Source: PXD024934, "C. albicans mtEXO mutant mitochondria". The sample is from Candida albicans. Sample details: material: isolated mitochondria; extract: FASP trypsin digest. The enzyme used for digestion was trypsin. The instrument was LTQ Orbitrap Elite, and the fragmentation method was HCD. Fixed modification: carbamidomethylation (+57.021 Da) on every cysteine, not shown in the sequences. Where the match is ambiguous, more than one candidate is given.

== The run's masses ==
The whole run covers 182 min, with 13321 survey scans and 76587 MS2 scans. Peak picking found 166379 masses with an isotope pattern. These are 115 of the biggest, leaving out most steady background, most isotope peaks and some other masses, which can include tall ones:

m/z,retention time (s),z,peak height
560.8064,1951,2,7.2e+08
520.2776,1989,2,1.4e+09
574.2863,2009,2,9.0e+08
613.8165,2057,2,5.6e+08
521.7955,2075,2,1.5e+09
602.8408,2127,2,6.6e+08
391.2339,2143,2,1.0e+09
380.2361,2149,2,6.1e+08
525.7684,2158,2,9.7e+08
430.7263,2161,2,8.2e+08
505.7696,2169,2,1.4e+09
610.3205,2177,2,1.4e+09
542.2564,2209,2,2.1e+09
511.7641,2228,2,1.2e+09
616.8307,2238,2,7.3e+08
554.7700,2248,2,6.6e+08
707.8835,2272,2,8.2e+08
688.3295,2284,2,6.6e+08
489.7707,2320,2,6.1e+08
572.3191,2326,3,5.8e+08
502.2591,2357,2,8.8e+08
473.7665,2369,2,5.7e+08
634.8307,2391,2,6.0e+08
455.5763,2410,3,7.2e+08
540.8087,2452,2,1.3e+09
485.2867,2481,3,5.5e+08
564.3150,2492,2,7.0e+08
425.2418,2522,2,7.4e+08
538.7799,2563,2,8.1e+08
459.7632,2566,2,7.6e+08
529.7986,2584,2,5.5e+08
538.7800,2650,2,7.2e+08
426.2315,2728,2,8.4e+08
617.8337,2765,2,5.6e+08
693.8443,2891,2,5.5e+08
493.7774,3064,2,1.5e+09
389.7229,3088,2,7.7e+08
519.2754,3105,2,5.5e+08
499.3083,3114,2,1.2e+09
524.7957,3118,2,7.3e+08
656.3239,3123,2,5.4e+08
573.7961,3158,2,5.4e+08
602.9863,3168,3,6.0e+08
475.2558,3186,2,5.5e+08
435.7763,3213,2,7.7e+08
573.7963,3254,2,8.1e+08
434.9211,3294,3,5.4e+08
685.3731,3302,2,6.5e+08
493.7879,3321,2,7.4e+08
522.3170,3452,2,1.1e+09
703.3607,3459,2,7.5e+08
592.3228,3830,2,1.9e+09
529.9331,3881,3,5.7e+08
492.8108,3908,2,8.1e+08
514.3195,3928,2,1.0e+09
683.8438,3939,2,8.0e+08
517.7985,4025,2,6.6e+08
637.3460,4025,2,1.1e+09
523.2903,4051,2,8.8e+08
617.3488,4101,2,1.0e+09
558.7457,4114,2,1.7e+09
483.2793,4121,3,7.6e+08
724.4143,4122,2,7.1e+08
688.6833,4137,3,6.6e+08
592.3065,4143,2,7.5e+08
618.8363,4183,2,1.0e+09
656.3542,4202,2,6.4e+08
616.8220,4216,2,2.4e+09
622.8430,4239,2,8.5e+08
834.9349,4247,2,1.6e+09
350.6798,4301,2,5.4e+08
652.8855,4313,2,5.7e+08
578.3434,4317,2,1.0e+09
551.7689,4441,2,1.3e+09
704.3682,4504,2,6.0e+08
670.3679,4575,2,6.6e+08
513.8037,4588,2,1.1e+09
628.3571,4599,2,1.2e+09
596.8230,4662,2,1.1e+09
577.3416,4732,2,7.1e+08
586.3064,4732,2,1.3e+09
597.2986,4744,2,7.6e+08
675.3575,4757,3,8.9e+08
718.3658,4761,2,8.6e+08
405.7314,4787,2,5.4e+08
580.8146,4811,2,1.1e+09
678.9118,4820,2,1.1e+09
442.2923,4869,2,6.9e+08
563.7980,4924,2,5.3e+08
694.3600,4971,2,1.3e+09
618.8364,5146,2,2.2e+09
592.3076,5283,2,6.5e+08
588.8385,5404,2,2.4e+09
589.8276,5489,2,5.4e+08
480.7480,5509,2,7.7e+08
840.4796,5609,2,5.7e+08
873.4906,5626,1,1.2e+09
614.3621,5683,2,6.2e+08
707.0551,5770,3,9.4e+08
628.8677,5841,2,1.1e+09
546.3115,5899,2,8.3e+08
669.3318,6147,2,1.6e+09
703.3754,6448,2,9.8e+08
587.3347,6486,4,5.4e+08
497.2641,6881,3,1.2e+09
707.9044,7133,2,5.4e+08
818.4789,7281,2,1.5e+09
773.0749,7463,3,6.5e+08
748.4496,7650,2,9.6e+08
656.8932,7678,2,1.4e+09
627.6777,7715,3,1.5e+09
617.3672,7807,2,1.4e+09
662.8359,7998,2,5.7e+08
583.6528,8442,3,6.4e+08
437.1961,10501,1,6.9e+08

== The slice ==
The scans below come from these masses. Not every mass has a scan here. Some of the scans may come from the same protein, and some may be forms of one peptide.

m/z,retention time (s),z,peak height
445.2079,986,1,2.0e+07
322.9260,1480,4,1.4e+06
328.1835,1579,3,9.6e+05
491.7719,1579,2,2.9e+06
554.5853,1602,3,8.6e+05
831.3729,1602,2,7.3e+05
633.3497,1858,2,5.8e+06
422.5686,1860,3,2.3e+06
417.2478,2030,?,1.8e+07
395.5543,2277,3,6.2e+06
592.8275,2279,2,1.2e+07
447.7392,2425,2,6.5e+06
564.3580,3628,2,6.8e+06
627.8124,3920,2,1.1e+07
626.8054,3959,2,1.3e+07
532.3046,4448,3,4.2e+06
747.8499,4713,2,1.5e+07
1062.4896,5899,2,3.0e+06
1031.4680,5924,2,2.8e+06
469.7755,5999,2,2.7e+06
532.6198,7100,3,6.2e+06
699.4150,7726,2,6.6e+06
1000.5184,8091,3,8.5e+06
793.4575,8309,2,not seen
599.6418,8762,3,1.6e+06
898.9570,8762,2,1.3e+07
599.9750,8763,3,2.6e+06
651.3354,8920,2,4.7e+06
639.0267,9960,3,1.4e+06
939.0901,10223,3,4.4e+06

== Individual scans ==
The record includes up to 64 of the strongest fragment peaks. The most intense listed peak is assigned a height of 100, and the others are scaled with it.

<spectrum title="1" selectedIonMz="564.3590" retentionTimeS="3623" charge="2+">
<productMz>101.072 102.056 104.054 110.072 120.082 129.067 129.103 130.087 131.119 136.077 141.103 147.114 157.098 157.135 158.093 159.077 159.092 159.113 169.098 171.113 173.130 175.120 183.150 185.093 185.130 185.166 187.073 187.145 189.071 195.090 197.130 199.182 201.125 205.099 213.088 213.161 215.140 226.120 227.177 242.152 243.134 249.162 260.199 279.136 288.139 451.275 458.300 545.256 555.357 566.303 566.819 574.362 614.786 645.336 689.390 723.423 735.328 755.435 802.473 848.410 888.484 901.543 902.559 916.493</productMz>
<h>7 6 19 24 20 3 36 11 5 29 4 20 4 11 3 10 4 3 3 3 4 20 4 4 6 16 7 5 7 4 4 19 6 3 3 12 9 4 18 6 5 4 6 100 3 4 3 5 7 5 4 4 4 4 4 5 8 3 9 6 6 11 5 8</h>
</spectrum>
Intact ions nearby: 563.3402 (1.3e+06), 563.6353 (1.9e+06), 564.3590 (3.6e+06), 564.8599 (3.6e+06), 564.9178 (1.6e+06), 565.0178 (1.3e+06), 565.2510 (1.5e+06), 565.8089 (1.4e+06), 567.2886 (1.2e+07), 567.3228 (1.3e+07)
Peak labels: 102.06: imm E, 129.10: y1-H2O, 130.09: y1-NH3, 147.11: y1, 199.18: a2, 227.18: b2, 260.20: y2, 451.28: y8(2+), 555.36: prec-H2O(2+), 574.36: y5, 689.39: y6, 802.47: y7, 901.54: y8
Peptide candidates:
1) ILVLDKGEIK: 99%
From: ATP-binding cassette transporter (YOR1, A0A1D8PIM2)

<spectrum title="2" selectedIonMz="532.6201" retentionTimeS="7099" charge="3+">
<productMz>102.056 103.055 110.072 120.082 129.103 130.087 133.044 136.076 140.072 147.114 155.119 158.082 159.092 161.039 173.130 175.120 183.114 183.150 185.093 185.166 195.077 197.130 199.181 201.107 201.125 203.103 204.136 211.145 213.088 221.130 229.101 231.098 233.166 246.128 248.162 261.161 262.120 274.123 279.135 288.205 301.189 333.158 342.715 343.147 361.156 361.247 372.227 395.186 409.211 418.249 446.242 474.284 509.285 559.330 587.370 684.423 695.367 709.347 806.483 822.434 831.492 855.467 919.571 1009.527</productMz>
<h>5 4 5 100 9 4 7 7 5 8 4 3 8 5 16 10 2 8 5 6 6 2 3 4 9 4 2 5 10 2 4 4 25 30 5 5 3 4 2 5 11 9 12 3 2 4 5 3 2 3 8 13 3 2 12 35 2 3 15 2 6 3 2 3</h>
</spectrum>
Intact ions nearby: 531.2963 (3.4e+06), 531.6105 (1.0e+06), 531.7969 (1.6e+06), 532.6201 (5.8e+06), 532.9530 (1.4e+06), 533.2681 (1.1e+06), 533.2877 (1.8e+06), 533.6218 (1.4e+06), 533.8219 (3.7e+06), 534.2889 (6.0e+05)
Peak labels: 110.07: imm H, 129.10: y1-H2O, 130.09: y1-NH3, 133.04: a1, 147.11: y1, 159.09: imm W, 204.14: y2, 246.13: a2, 274.12: b2, 301.19: y3, 333.16: a3, 343.15: b3-H2O, 361.16: b3, 372.23: y4, 395.19: internal WHA, 509.29: y5, 695.37: y6, 1009.53: y9
Peptide candidates:
1) CISILSNLWHAPGK: 99%
From: Glutamate decarboxylase (GAD1, A0A1D8PF79)

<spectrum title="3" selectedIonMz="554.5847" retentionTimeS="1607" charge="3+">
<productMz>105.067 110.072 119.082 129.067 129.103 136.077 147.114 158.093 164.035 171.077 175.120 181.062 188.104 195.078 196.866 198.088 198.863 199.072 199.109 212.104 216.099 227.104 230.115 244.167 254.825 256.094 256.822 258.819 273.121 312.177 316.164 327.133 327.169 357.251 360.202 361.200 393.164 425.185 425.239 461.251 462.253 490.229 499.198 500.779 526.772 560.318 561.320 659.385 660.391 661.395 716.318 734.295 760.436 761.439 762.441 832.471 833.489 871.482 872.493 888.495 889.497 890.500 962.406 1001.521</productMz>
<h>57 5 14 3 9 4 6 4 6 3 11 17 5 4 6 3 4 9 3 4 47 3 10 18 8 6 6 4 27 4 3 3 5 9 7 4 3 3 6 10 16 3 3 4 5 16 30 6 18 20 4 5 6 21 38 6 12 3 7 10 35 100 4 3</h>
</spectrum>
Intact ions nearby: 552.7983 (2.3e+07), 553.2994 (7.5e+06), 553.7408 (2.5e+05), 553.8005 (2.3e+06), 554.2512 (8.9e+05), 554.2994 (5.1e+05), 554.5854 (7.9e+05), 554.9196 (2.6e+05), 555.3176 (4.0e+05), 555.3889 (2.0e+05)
Peak labels: 158.09: y1-NH3, 175.12: y1, 212.10: b2-H2O, 230.12: b2, 327.17: b3, 490.23: y4, 716.32: y12(2+), 734.30: y6, 962.41: y8
Peptide candidates:
1) TQPEDKEVEDEEGR as its M+1 isotope: 60%
From: ATP-binding cassette transporter (YOR1, A0A1D8PIM2), if the peptide is right

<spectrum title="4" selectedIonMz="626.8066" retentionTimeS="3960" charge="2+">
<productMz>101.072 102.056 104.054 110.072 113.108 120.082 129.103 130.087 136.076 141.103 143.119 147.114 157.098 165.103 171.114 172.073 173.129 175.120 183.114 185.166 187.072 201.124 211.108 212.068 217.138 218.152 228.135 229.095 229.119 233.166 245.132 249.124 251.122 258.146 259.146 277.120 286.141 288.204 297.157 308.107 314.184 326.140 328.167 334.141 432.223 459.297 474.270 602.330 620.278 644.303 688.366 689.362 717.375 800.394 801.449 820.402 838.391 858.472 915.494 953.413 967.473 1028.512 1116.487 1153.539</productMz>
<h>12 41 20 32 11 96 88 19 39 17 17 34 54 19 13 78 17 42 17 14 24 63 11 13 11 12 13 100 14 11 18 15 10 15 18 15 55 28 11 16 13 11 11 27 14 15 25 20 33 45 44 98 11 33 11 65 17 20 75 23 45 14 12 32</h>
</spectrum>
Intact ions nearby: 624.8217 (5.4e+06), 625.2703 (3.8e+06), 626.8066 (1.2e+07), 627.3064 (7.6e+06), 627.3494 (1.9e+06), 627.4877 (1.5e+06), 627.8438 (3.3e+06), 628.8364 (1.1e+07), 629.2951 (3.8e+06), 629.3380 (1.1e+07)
Peak labels: 101.07: imm Q, 102.06: imm E, 104.05: imm M, 120.08: imm F, 129.10: a2, 157.10: b2, 175.12: y1, 258.15: a3, 286.14: b3, 288.20: y2, 334.14: internal GEF, 474.27: y4, 602.33: y5, 689.36: y6, 820.40: y7, 967.47: y8, 1153.54: y10
Peptide candidates:
1) VGEFMSQGEIR: 99%
From: ATP-binding cassette transporter (YOR1, A0A1D8PIM2)

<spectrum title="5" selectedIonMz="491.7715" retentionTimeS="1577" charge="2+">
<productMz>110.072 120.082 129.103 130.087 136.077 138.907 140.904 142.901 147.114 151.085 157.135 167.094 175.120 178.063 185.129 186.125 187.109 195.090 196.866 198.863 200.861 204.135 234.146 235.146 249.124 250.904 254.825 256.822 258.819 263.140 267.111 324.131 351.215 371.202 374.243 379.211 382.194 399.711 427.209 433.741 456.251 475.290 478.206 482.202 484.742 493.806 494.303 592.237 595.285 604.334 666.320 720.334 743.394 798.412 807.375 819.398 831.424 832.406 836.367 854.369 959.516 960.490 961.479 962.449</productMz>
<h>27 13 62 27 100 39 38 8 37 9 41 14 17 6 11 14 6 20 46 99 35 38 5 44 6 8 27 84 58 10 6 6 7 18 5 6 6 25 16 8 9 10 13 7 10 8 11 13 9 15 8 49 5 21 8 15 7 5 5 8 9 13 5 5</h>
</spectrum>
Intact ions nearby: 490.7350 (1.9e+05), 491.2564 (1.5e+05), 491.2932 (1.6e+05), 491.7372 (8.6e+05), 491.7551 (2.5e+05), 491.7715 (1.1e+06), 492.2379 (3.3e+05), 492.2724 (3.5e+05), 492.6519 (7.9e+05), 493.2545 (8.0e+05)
Peak labels: 110.07: imm H, 129.10: y1-H2O, 130.09: y1-NH3, 147.11: y1, 157.14: a2, 185.13: b2, 186.13: y2-H2O, 187.11: y2-NH3, 204.14: y2, 324.13: internal GHE, 351.22: a4, 371.20: y7(2+), 374.24: y4, 379.21: b4, 399.71: y8(2+), 456.25: y9(2+), 475.29: y5, 604.33: y6, 666.32: b7, 798.41: y8
Peptide candidates:
1) ALGHETGIGK: 99%
From: ATP-binding cassette transporter (YOR1, A0A1D8PIM2)

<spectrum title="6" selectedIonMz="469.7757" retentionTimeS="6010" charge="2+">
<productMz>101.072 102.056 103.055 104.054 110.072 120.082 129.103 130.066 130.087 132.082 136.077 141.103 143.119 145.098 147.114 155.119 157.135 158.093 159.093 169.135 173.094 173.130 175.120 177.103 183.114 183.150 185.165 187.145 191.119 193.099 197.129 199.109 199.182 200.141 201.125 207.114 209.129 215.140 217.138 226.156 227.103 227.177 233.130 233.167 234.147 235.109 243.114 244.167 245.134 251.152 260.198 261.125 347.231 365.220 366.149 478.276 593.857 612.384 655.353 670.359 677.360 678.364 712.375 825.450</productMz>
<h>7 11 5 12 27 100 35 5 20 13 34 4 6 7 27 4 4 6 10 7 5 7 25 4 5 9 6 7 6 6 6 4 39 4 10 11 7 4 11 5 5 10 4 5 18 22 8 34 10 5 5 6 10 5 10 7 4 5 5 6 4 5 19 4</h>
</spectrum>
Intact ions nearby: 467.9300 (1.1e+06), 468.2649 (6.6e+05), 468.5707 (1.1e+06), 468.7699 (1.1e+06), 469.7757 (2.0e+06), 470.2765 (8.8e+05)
Peak labels: 104.05: imm M, 120.08: imm F, 129.10: y1-H2O, 130.09: y1-NH3, 147.11: y1, 199.18: a2, 227.18: b2, 234.15: y2, 347.23: y3, 366.15: internal SFM, 478.28: y4, 712.38: y6, 825.45: y7
Peptide candidates:
1) LLSFMLSK: 99%
From: ATP-binding cassette transporter (YOR1, A0A1D8PIM2)

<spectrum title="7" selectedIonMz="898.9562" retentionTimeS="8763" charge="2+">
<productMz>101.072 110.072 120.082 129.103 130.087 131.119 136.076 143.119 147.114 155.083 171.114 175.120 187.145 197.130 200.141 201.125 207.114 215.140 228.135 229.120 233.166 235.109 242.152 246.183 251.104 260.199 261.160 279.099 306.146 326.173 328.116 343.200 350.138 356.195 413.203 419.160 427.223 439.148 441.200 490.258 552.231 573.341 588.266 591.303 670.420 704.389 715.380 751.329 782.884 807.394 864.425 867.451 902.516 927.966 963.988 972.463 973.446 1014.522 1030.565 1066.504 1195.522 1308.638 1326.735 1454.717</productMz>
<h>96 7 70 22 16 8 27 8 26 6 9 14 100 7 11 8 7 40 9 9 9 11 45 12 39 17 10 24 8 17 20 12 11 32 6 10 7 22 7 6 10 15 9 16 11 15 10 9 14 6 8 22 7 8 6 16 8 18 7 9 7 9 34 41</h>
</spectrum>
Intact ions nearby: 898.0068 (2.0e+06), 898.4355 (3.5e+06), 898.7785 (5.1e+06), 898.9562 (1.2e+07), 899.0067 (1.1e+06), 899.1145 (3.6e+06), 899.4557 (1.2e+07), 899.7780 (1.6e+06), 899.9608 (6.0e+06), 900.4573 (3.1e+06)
Peak labels: 101.07: imm Q, 120.08: imm F, 129.10: y1-H2O, 130.09: y1-NH3, 136.08: imm Y, 147.11: y1, 187.15: a2, 197.13: b2-H2O, 201.13: internal DL-CO, 215.14: b2, 229.12: internal DL, 233.17: internal LF-CO, 242.15: internal LQ, 260.20: y2, 261.16: internal LF, 326.17: b3-NH3, 328.12: internal PDD, 343.20: b3, 441.20: internal PDDL, 490.26: y4, 591.30: y5, 704.39: y6, 782.88: y13-H2O(2+), 867.45: y7, 1014.52: y8, 1454.72: y12
Peptide candidates:
1) TLQPDDLFYLTDDIK: 99%
From: ATP-binding cassette transporter (YOR1, A0A1D8PIM2)

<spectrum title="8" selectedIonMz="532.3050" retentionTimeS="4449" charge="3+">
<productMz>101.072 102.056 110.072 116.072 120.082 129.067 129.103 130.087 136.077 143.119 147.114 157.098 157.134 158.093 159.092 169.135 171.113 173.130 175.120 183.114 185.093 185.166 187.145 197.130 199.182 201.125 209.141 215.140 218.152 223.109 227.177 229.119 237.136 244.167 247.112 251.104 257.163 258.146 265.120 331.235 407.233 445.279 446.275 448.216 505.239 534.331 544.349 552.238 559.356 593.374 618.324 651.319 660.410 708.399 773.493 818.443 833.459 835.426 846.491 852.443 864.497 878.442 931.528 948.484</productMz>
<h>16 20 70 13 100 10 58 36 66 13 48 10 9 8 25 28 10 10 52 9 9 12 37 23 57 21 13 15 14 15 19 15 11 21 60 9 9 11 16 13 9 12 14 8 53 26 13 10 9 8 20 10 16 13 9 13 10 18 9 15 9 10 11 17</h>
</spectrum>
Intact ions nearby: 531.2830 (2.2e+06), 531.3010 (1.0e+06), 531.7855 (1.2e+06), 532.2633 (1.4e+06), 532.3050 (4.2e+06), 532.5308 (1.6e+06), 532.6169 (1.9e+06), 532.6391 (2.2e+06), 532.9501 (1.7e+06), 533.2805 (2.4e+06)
Peak labels: 101.07: imm Q, 110.07: imm H, 158.09: y1-NH3, 175.12: y1, 199.18: a2, 227.18: b2, 258.15: internal IGS, 448.22: y4, 505.24: y5, 618.32: y6, 818.44: y8, 846.49: b8-H2O, 864.50: b8, 931.53: y9
Peptide candidates:
1) ILATHQLSLIGSADR: 99%
From: ATP-binding cassette transporter (YOR1, A0A1D8PIM2)

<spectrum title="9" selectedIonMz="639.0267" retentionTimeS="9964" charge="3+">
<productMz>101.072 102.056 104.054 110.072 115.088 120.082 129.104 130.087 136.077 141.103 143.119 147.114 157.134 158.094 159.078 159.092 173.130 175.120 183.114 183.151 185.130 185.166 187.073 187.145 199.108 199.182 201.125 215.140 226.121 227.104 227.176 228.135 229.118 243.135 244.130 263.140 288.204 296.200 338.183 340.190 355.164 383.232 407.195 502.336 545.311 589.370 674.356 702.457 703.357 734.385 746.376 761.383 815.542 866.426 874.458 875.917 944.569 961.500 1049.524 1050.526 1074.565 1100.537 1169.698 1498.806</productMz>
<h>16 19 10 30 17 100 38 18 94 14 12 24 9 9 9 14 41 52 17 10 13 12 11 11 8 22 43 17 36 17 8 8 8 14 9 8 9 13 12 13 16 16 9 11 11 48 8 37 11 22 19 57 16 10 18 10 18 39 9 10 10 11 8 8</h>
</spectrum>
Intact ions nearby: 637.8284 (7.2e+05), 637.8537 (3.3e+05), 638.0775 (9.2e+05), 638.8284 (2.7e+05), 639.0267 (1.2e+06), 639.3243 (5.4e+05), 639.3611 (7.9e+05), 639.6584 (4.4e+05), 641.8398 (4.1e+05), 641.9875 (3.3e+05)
Peak labels: 101.07: imm Q, 102.06: imm E, 136.08: imm Y, 158.09: y1-NH3, 175.12: y1, 226.12: b2-H2O, 227.10: b2-NH3, 244.13: b2, 288.20: y2, 340.19: internal PEL, 355.16: internal PQE, 407.20: b3, 502.34: y4, 589.37: y5, 702.46: y6, 746.38: b6, 815.54: y7, 1100.54: b9, 1169.70: y10
Peptide candidates:
1) DKYPELPQELLSTLLR: 99%
From: Glutamate decarboxylase (GAD1, A0A1D8PF79)

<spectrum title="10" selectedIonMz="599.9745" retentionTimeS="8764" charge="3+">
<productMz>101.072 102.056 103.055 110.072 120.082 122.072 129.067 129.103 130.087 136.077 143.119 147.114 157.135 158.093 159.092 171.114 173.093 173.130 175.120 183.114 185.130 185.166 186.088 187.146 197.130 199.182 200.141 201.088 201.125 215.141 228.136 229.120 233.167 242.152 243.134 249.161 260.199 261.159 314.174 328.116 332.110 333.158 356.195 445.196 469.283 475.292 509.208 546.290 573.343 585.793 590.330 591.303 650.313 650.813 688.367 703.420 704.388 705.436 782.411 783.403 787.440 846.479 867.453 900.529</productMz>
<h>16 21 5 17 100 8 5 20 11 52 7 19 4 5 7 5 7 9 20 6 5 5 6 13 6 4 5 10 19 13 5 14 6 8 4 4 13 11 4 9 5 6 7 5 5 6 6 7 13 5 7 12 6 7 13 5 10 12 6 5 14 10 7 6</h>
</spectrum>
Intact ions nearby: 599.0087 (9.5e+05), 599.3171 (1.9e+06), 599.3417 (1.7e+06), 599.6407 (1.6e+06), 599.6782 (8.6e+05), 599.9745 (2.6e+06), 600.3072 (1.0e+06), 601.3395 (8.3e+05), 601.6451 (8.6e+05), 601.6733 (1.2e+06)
Peak labels: 101.07: imm Q, 120.08: imm F, 129.10: y1-H2O, 130.09: y1-NH3, 136.08: imm Y, 147.11: y1, 187.15: a2, 197.13: b2-H2O, 215.14: b2, 260.20: y2, 328.12: internal PDD, 332.11: internal TDD, 445.20: internal LTDD, 591.30: y5, 704.39: y6, 867.45: y7
Peptide candidates:
1) TLQPDDLFYLTDDIK as its M+1 isotope: 99%
From: ATP-binding cassette transporter (YOR1, A0A1D8PIM2)

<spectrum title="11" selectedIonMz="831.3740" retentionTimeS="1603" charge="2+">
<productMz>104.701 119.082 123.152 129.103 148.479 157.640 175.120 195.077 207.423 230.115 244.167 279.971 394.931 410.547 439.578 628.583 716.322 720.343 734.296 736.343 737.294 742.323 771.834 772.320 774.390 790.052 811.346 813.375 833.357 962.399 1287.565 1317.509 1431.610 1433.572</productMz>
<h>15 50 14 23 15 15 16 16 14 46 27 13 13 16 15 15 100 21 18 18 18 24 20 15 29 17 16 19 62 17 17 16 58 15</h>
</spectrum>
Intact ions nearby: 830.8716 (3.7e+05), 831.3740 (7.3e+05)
Peak labels: 175.12: y1, 230.12: b2, 716.32: y12(2+), 734.30: y6, 771.83: y13-NH3(2+), 811.35: b7-NH3, 833.36: y7, 962.40: y8, 1431.61: y12
Peptide candidates:
1) TQPEDKEVEDEEGR as its M+1 isotope: 90%
From: ATP-binding cassette transporter (YOR1, A0A1D8PIM2)

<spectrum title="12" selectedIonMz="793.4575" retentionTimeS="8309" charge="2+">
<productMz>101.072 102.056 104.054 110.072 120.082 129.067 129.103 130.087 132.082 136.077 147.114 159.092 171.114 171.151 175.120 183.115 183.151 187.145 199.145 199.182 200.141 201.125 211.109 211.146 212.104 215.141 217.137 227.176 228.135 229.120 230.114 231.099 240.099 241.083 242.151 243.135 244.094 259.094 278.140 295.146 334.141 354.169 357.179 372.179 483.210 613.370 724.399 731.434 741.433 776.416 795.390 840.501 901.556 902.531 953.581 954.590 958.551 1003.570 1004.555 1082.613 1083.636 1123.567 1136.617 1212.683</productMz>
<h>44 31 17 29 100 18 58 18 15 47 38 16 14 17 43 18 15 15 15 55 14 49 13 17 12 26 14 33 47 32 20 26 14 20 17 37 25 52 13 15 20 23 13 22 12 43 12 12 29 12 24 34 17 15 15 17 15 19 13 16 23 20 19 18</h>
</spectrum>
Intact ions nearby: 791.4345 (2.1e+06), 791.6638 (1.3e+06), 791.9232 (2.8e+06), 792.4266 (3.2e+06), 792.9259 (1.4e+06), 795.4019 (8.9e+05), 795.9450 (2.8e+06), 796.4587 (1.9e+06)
Peak labels: 101.07: imm Q, 102.06: imm E, 129.10: y1-H2O, 130.09: y1-NH3, 147.11: y1, 199.18: a2, 227.18: b2, 902.53: y8, 1003.57: y9
Peptide candidates:
1) LIQDITDATELLIK: 90%
From: a variant or close relative of Glutamate decarboxylase (GAD1, A0A1D8PF79)
Probably mixed in: EELEELVQPLLDR, 2+, precursor 791.92. Ions: 175.12: y1, 259.09: b2, 372.18: b3, 613.37: y5, 953.58: y8, 1082.61: y9

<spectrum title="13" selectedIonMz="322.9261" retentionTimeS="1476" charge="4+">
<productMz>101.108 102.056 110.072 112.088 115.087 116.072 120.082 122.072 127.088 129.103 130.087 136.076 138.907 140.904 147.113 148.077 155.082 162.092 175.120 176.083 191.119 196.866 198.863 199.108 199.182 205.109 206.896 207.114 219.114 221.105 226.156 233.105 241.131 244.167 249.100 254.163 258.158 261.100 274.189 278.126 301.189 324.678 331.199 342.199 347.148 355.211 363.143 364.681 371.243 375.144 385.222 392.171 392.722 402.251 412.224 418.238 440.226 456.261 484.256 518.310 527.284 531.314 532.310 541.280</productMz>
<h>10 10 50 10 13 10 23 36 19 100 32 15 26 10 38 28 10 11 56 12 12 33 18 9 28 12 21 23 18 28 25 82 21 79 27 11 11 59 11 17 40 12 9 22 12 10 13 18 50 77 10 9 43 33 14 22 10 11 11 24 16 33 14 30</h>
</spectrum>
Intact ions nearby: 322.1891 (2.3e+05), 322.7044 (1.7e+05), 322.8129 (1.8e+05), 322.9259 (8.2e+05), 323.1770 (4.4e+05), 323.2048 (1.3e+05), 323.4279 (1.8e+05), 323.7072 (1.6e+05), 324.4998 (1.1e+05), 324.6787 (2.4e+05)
Peak labels: nothing assigned
Peptide candidates: none found

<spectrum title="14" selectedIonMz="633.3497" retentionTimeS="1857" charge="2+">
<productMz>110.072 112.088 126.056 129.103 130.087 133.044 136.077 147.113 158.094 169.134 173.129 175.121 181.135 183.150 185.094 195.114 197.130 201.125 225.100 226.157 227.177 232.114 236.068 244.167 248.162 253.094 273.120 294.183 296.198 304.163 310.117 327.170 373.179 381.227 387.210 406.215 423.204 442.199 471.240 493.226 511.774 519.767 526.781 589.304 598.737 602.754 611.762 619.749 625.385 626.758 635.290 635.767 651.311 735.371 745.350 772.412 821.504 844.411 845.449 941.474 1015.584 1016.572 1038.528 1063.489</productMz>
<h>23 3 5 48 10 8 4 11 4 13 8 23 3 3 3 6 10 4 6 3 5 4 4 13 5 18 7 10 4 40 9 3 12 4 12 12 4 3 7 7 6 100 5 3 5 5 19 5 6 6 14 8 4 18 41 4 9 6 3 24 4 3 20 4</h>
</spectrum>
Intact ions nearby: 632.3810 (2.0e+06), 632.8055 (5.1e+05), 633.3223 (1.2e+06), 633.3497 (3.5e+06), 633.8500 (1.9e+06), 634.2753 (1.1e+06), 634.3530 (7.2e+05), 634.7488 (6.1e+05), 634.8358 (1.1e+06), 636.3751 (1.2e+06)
Peak labels: 112.09: imm R-NH3, 158.09: y1-NH3, 175.12: y1, 294.18: internal VPP, 304.16: y2, 327.17: internal PTQ, 373.18: y6(2+), 442.20: internal PTQD, 471.24: y8(2+), 519.77: y9(2+), 745.35: y6, 941.47: y8, 1038.53: y9
Peptide candidates:
1) KVPPVPTQDER: 99%
From: ATP-binding cassette transporter (YOR1, A0A1D8PIM2)

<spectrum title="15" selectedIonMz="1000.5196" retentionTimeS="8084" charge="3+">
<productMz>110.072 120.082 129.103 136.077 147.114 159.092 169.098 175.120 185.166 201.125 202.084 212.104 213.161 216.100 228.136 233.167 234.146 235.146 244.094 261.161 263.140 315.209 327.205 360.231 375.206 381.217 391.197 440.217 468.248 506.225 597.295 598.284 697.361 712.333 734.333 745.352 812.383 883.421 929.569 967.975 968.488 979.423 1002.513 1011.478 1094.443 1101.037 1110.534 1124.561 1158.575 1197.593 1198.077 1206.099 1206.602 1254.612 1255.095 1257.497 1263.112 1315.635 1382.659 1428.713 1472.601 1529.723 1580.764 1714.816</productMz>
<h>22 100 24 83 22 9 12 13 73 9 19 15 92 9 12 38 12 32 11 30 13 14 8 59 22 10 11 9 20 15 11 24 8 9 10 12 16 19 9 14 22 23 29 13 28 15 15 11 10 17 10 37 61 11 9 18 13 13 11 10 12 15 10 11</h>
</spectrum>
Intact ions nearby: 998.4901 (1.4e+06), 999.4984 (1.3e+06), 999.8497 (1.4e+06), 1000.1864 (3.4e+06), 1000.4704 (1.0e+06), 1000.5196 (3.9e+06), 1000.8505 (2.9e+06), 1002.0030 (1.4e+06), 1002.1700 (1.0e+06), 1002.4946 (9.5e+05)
Peak labels: 120.08: imm F, 129.10: y1-H2O, 147.11: y1, 185.17: a2, 212.10: internal NP, 213.16: b2, 216.10: internal TN, 228.14: internal LN, 233.17: internal IF-CO, 234.15: y2, 244.09: internal NE, 261.16: internal IF, 360.23: b3, 375.21: internal FLN, 381.22: y3, 468.25: y4, 597.30: y5, 598.28: internal PNGTID, 812.38: y7, 883.42: y8, 1011.48: y9, 1124.56: y10, 1197.59: y22-NH3(2+), 1206.10: y22(2+), 1206.60: y22(2+) 13C, 1254.61: y23-NH3(2+), 1263.11: y23(2+), 1382.66: y12, 1529.72: y13
Peptide candidates:
1) VIFLNPNGTIDVGKFEELQATNESFSK as its M+2 isotope: 98%
From: ATP-binding cassette transporter (YOR1, A0A1D8PIM2)

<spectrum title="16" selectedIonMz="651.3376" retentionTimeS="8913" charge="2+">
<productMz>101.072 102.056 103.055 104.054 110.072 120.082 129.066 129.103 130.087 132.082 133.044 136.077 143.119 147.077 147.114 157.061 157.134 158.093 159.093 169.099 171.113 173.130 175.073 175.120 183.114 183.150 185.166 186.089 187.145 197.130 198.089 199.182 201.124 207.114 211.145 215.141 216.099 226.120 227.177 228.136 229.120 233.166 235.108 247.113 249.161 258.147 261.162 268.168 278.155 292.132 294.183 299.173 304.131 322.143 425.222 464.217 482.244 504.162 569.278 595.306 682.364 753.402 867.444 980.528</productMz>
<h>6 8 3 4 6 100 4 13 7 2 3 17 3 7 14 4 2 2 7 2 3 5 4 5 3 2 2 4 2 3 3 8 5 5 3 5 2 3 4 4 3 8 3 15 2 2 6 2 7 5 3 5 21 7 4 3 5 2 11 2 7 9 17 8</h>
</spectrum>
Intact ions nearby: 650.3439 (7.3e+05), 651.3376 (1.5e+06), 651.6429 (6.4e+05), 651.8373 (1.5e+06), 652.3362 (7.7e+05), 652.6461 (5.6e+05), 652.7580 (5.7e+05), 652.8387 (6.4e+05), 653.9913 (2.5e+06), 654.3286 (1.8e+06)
Peak labels: 104.05: imm M, 120.08: imm F, 129.10: y1-H2O, 130.09: y1-NH3, 147.08: a2, 147.11: y1, 157.06: b2-H2O, 158.09: internal NA-CO, 173.13: internal LS-CO, 175.07: b2, 183.11: internal LS-H2O, 186.09: internal NA, 201.12: internal LS, 207.11: internal SF-CO, 228.14: internal LN, 233.17: internal FL-CO, 235.11: internal SF, 258.15: internal LSG, 261.16: internal FL, 278.16: y2, 292.13: internal SGF, 299.17: internal LNA, 304.13: b3-H2O, 322.14: b3, 425.22: y3, 482.24: y4, 569.28: y5, 682.36: y6, 753.40: y7, 867.44: y8, 980.53: y9
Peptide candidates:
1) SSFLNALSGFMK: 99%
From: ATP-binding cassette transporter (YOR1, A0A1D8PIM2)

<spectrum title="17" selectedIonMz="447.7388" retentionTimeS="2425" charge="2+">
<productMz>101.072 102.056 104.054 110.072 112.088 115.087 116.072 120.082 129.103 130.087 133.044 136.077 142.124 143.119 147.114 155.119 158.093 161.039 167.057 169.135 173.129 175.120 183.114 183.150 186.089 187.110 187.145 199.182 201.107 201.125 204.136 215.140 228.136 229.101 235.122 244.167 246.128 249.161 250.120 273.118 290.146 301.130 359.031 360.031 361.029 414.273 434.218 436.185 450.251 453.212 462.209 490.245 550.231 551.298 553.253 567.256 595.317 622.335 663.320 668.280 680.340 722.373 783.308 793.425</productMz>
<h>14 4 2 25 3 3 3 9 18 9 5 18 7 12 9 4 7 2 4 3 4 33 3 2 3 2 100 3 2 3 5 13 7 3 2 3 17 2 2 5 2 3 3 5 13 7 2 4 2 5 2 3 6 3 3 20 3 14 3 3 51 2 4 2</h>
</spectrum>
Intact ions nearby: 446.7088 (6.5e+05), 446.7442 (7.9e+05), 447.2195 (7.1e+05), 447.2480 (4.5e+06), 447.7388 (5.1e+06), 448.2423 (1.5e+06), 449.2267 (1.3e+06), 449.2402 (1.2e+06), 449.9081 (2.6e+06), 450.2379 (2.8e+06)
Peak labels: 112.09: imm R-NH3, 136.08: imm Y, 158.09: y1-NH3, 175.12: y1, 187.15: a2, 215.14: b2, 228.14: internal IN, 273.12: y2-NH3, 290.15: y2, 436.19: y3-NH3, 453.21: y3, 550.23: y4-NH3, 567.26: y4, 663.32: y5-NH3, 680.34: y5, 793.43: y6
Peptide candidates:
1) TIINYDR: 99%
From: ATP-binding cassette transporter (YOR1, A0A1D8PIM2)

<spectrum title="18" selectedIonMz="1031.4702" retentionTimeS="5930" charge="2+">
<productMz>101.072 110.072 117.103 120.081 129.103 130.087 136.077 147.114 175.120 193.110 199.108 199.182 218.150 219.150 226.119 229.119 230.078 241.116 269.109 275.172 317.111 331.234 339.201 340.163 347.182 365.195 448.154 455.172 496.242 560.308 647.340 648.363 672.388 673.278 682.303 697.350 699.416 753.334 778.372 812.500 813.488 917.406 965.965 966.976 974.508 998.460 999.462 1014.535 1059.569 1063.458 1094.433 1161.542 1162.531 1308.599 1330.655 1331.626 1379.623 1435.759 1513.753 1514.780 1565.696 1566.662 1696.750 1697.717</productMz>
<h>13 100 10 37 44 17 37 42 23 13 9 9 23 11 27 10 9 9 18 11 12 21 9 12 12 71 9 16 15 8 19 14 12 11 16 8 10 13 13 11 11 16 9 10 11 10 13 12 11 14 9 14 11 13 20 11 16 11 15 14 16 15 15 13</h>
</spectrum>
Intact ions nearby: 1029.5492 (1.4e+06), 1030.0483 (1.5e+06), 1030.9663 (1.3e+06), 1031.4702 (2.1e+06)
Peak labels: 101.07: imm Q, 110.07: imm H, 120.08: imm F, 129.10: y1-H2O, 130.09: y1-NH3, 136.08: imm Y, 147.11: y1, 218.15: y2, 229.12: internal DI, 230.08: internal ND, 269.11: internal HM, 317.11: internal SND, 331.23: y3, 347.18: b3-H2O, 365.20: b3, 448.15: internal MSND, 455.17: internal HMAD, 496.24: b4, 560.31: y5, 647.34: y6, 682.30: b6, 753.33: b7, 778.37: y7, 917.41: y16(2+), 998.46: y9, 999.46: y9 13C, 1063.46: b9, 1161.54: y10, 1308.60: y11, 1379.62: y12, 1565.70: y14, 1696.75: y15
Peptide candidates:
1) VQHMADAFYGYMSNDIAK as its M+1 isotope: 99%
From: ATP-binding cassette transporter (YOR1, A0A1D8PIM2)

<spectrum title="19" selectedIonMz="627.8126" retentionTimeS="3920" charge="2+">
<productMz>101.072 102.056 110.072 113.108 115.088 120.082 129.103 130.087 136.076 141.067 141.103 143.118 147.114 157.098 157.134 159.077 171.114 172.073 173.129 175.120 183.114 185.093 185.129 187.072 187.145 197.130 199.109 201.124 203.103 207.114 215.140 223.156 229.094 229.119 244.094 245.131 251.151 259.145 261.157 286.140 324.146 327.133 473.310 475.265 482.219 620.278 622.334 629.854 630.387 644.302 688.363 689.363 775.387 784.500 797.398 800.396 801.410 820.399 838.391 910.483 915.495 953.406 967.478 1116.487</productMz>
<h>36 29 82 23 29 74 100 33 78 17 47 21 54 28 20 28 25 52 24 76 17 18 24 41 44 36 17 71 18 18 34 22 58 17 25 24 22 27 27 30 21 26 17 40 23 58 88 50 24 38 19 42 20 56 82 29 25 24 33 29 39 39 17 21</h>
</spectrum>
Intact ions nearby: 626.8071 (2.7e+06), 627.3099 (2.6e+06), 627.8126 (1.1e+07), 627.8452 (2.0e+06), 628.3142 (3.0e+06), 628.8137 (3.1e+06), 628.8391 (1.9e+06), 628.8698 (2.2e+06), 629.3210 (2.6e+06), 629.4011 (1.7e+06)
Peak labels: 101.07: imm Q, 102.06: imm E, 120.08: imm F, 129.10: a2, 157.10: b2, 175.12: y1, 286.14: b3, 689.36: y6, 820.40: y7, 967.48: y8
Peptide candidates:
1) VGEFMSQGEIR as its M+2 isotope: 75%
From: ATP-binding cassette transporter (YOR1, A0A1D8PIM2), if the peptide is right

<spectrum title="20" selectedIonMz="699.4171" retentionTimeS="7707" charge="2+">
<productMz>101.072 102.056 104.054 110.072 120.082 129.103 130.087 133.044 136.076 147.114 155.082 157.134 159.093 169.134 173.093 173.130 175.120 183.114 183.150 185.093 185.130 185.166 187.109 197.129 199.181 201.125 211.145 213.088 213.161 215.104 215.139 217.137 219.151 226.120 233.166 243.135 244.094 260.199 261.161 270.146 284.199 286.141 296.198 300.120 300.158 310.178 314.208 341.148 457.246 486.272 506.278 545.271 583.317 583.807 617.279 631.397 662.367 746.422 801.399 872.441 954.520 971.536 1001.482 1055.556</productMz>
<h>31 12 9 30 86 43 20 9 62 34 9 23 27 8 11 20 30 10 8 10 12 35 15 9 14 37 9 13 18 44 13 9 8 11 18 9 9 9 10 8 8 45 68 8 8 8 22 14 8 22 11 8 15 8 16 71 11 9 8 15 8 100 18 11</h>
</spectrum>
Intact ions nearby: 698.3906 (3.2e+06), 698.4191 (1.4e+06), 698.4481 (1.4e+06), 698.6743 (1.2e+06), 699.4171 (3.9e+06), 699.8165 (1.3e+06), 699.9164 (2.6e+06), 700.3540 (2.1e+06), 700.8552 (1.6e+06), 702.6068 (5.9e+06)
Peak labels: 101.07: imm Q, 120.08: imm F, 173.13: a2, 175.12: y1, 183.11: b2-H2O, 201.13: b2, 296.20: b3-H2O, 314.21: b3, 341.15: internal PQD, 486.27: y8(2+), 631.40: y5, 746.42: y6, 971.54: y8
Peptide candidates:
1) LSIIPQDPVLFR: 99%
From: ATP-binding cassette transporter (YOR1, A0A1D8PIM2)
Probably mixed in: VDAIEAAICFYK, 2+, precursor 700.35. Ions: 147.11: y1, 215.10: b2, 286.14: b3, 310.18: y2, 457.25: y3, 617.28: y4, 801.40: y6, 872.44: y7, 1001.48: y8

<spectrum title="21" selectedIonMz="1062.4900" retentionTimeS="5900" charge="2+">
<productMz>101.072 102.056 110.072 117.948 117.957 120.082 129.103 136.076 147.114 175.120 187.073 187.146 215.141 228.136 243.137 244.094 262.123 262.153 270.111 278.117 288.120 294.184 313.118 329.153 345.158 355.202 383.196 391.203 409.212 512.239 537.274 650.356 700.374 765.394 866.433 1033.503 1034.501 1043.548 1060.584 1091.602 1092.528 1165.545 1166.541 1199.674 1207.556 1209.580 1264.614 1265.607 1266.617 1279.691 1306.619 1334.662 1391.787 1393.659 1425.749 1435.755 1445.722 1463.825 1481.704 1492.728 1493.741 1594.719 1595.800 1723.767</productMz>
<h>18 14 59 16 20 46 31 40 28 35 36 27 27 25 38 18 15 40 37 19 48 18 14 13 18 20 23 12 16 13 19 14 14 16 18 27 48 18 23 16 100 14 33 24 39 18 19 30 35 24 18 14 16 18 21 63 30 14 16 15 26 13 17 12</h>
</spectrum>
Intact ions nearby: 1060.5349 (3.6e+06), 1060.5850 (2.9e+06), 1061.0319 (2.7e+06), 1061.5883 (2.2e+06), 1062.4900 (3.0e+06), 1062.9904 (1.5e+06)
Peak labels: 101.07: imm Q, 102.06: imm E, 120.08: imm F, 129.10: y1-H2O, 147.11: y1, 187.07: b2, 270.11: b3-H2O, 288.12: b3, 294.18: y2, 383.20: b4-H2O, 391.20: y3-H2O, 409.21: y3, 512.24: b5-H2O, 537.27: y4, 650.36: y5, 866.43: y7, 1092.53: y9, 1207.56: y10, 1306.62: y11, 1393.66: y12, 1594.72: y14, 1723.77: y15
Peptide candidates:
1) GETLENSSVDPETDLQDFK: 99%
From: ATP-binding cassette transporter (YOR1, A0A1D8PIM2)

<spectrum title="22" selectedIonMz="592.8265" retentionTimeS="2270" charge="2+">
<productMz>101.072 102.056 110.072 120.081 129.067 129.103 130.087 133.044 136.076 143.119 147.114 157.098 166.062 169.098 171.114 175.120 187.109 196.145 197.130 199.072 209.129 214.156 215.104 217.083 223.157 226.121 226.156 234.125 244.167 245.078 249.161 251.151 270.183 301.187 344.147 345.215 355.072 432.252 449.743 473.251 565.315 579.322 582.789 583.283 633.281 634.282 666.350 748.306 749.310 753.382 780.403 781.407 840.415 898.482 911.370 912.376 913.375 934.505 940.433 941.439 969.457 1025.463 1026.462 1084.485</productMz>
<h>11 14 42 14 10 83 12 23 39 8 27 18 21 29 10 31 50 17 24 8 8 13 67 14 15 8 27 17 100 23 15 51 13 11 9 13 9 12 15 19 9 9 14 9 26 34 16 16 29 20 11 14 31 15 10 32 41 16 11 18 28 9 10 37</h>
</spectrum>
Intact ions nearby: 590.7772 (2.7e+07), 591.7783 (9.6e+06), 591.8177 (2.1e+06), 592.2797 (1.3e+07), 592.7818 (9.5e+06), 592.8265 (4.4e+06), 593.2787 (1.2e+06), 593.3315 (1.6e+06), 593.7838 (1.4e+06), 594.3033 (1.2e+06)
Peak labels: 101.07: imm Q, 110.07: imm H, 129.10: y1-H2O, 130.09: y1-NH3, 136.08: imm Y, 147.11: y1, 223.16: a2, 226.16: y2-H2O, 244.17: y2, 251.15: b2, 934.51: y8
Peptide candidates:
1) LHTYAQNLPK: 90%
From: ATP-binding cassette transporter (YOR1, A0A1D8PIM2)

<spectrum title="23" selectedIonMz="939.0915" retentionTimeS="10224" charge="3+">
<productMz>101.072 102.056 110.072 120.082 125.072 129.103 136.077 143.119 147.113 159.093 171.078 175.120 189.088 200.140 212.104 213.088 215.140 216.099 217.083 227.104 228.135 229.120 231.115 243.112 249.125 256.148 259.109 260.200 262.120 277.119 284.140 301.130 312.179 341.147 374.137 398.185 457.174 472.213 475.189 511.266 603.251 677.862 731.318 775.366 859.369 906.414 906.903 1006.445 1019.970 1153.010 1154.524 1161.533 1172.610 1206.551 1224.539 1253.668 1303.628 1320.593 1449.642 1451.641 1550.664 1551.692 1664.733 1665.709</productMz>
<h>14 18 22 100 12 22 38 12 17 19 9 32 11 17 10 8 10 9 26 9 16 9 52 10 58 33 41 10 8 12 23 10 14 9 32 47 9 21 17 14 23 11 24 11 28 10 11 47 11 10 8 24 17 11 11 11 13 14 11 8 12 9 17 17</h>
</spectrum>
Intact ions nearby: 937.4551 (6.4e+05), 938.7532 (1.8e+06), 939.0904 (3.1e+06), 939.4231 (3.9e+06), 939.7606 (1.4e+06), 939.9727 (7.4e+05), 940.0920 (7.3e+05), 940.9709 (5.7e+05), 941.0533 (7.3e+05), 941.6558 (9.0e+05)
Peak labels: 101.07: imm Q, 102.06: a1, 110.07: imm H, 120.08: imm F, 159.09: imm W, 175.12: y1, 189.09: internal DT-CO, 200.14: internal NL-CO, 216.10: internal NT, 217.08: internal DT, 228.14: internal NL, 249.13: a2, 256.15: internal PW-CO, 259.11: b2-H2O, 262.12: internal FN, 277.12: b2, 284.14: internal PW, 301.13: internal WN, 312.18: y2, 374.14: b3-H2O, 398.19: internal PWN, 472.21: y3, 475.19: b4-H2O, 511.27: internal PWNL, 603.25: y4, 731.32: y5, 859.37: y6, 906.41: y14(2+), 1006.45: y7, 1019.97: y16(2+), 1153.01: y18-NH3(2+), 1161.53: y18(2+), 1206.55: y9, 1320.59: y10, 1449.64: y11, 1664.73: y13
Peptide candidates:
1) EFDTPWNLFNTENSIFQQMCHR as its M+1 isotope: 99%
From: ATP-binding cassette transporter (YOR1, A0A1D8PIM2)

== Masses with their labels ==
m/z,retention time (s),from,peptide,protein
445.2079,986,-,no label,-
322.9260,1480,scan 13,no label,-
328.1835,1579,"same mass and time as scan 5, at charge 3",ALGHETGIGK,YOR1
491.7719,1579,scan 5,ALGHETGIGK,YOR1
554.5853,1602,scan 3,TQPEDKEVEDEEGR as its M+1 isotope (uncertain),"YOR1, if the peptide is right"
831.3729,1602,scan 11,TQPEDKEVEDEEGR as its M+1 isotope,YOR1
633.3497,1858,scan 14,KVPPVPTQDER,YOR1
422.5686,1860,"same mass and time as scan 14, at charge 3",KVPPVPTQDER,YOR1
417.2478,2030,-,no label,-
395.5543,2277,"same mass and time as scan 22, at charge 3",LHTYAQNLPK,YOR1
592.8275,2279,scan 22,LHTYAQNLPK,YOR1
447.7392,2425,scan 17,TIINYDR,YOR1
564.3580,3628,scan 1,ILVLDKGEIK,YOR1
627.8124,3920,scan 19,VGEFMSQGEIR as its M+2 isotope (uncertain),"YOR1, if the peptide is right"
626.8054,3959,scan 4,VGEFMSQGEIR,YOR1
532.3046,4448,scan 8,ILATHQLSLIGSADR,YOR1
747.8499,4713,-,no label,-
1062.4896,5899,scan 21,GETLENSSVDPETDLQDFK,YOR1
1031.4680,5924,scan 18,VQHMADAFYGYMSNDIAK as its M+1 isotope,YOR1
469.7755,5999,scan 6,LLSFMLSK,YOR1
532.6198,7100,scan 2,CISILSNLWHAPGK,GAD1
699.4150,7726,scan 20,LSIIPQDPVLFR,YOR1
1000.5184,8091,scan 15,VIFLNPNGTIDVGKFEELQATNESFSK as its M+2 isotope,YOR1
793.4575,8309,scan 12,LIQDITDATELLIK,a variant or close relative of GAD1
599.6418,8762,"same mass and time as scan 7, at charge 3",TLQPDDLFYLTDDIK,YOR1
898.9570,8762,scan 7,TLQPDDLFYLTDDIK,YOR1
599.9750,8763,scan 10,TLQPDDLFYLTDDIK as its M+1 isotope,YOR1
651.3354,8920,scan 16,SSFLNALSGFMK,YOR1
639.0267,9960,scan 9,DKYPELPQELLSTLLR,GAD1
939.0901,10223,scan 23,EFDTPWNLFNTENSIFQQMCHR as its M+1 isotope,YOR1

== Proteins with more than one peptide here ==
- Scans 1, 4, 5, 6, 7, 8, 10, 11, 14, 15, 16, 17, 18, 20, 21, 22 and 23: 16 peptides of ATP-binding cassette transporter (YOR1, A0A1D8PIM2). These scans cover residues 22-40, 70-102, 116-134, 184-193, 446-456, 591-602, 726-767, 820-833, 1165-1174, 1272-1283 and 1436-1474 of its 1488 residues. Scans 3 and 19 may belong here too.
- Scans 2, 9 and 12: 3 peptides of Glutamate decarboxylase (GAD1, A0A1D8PF79) or of its close relatives.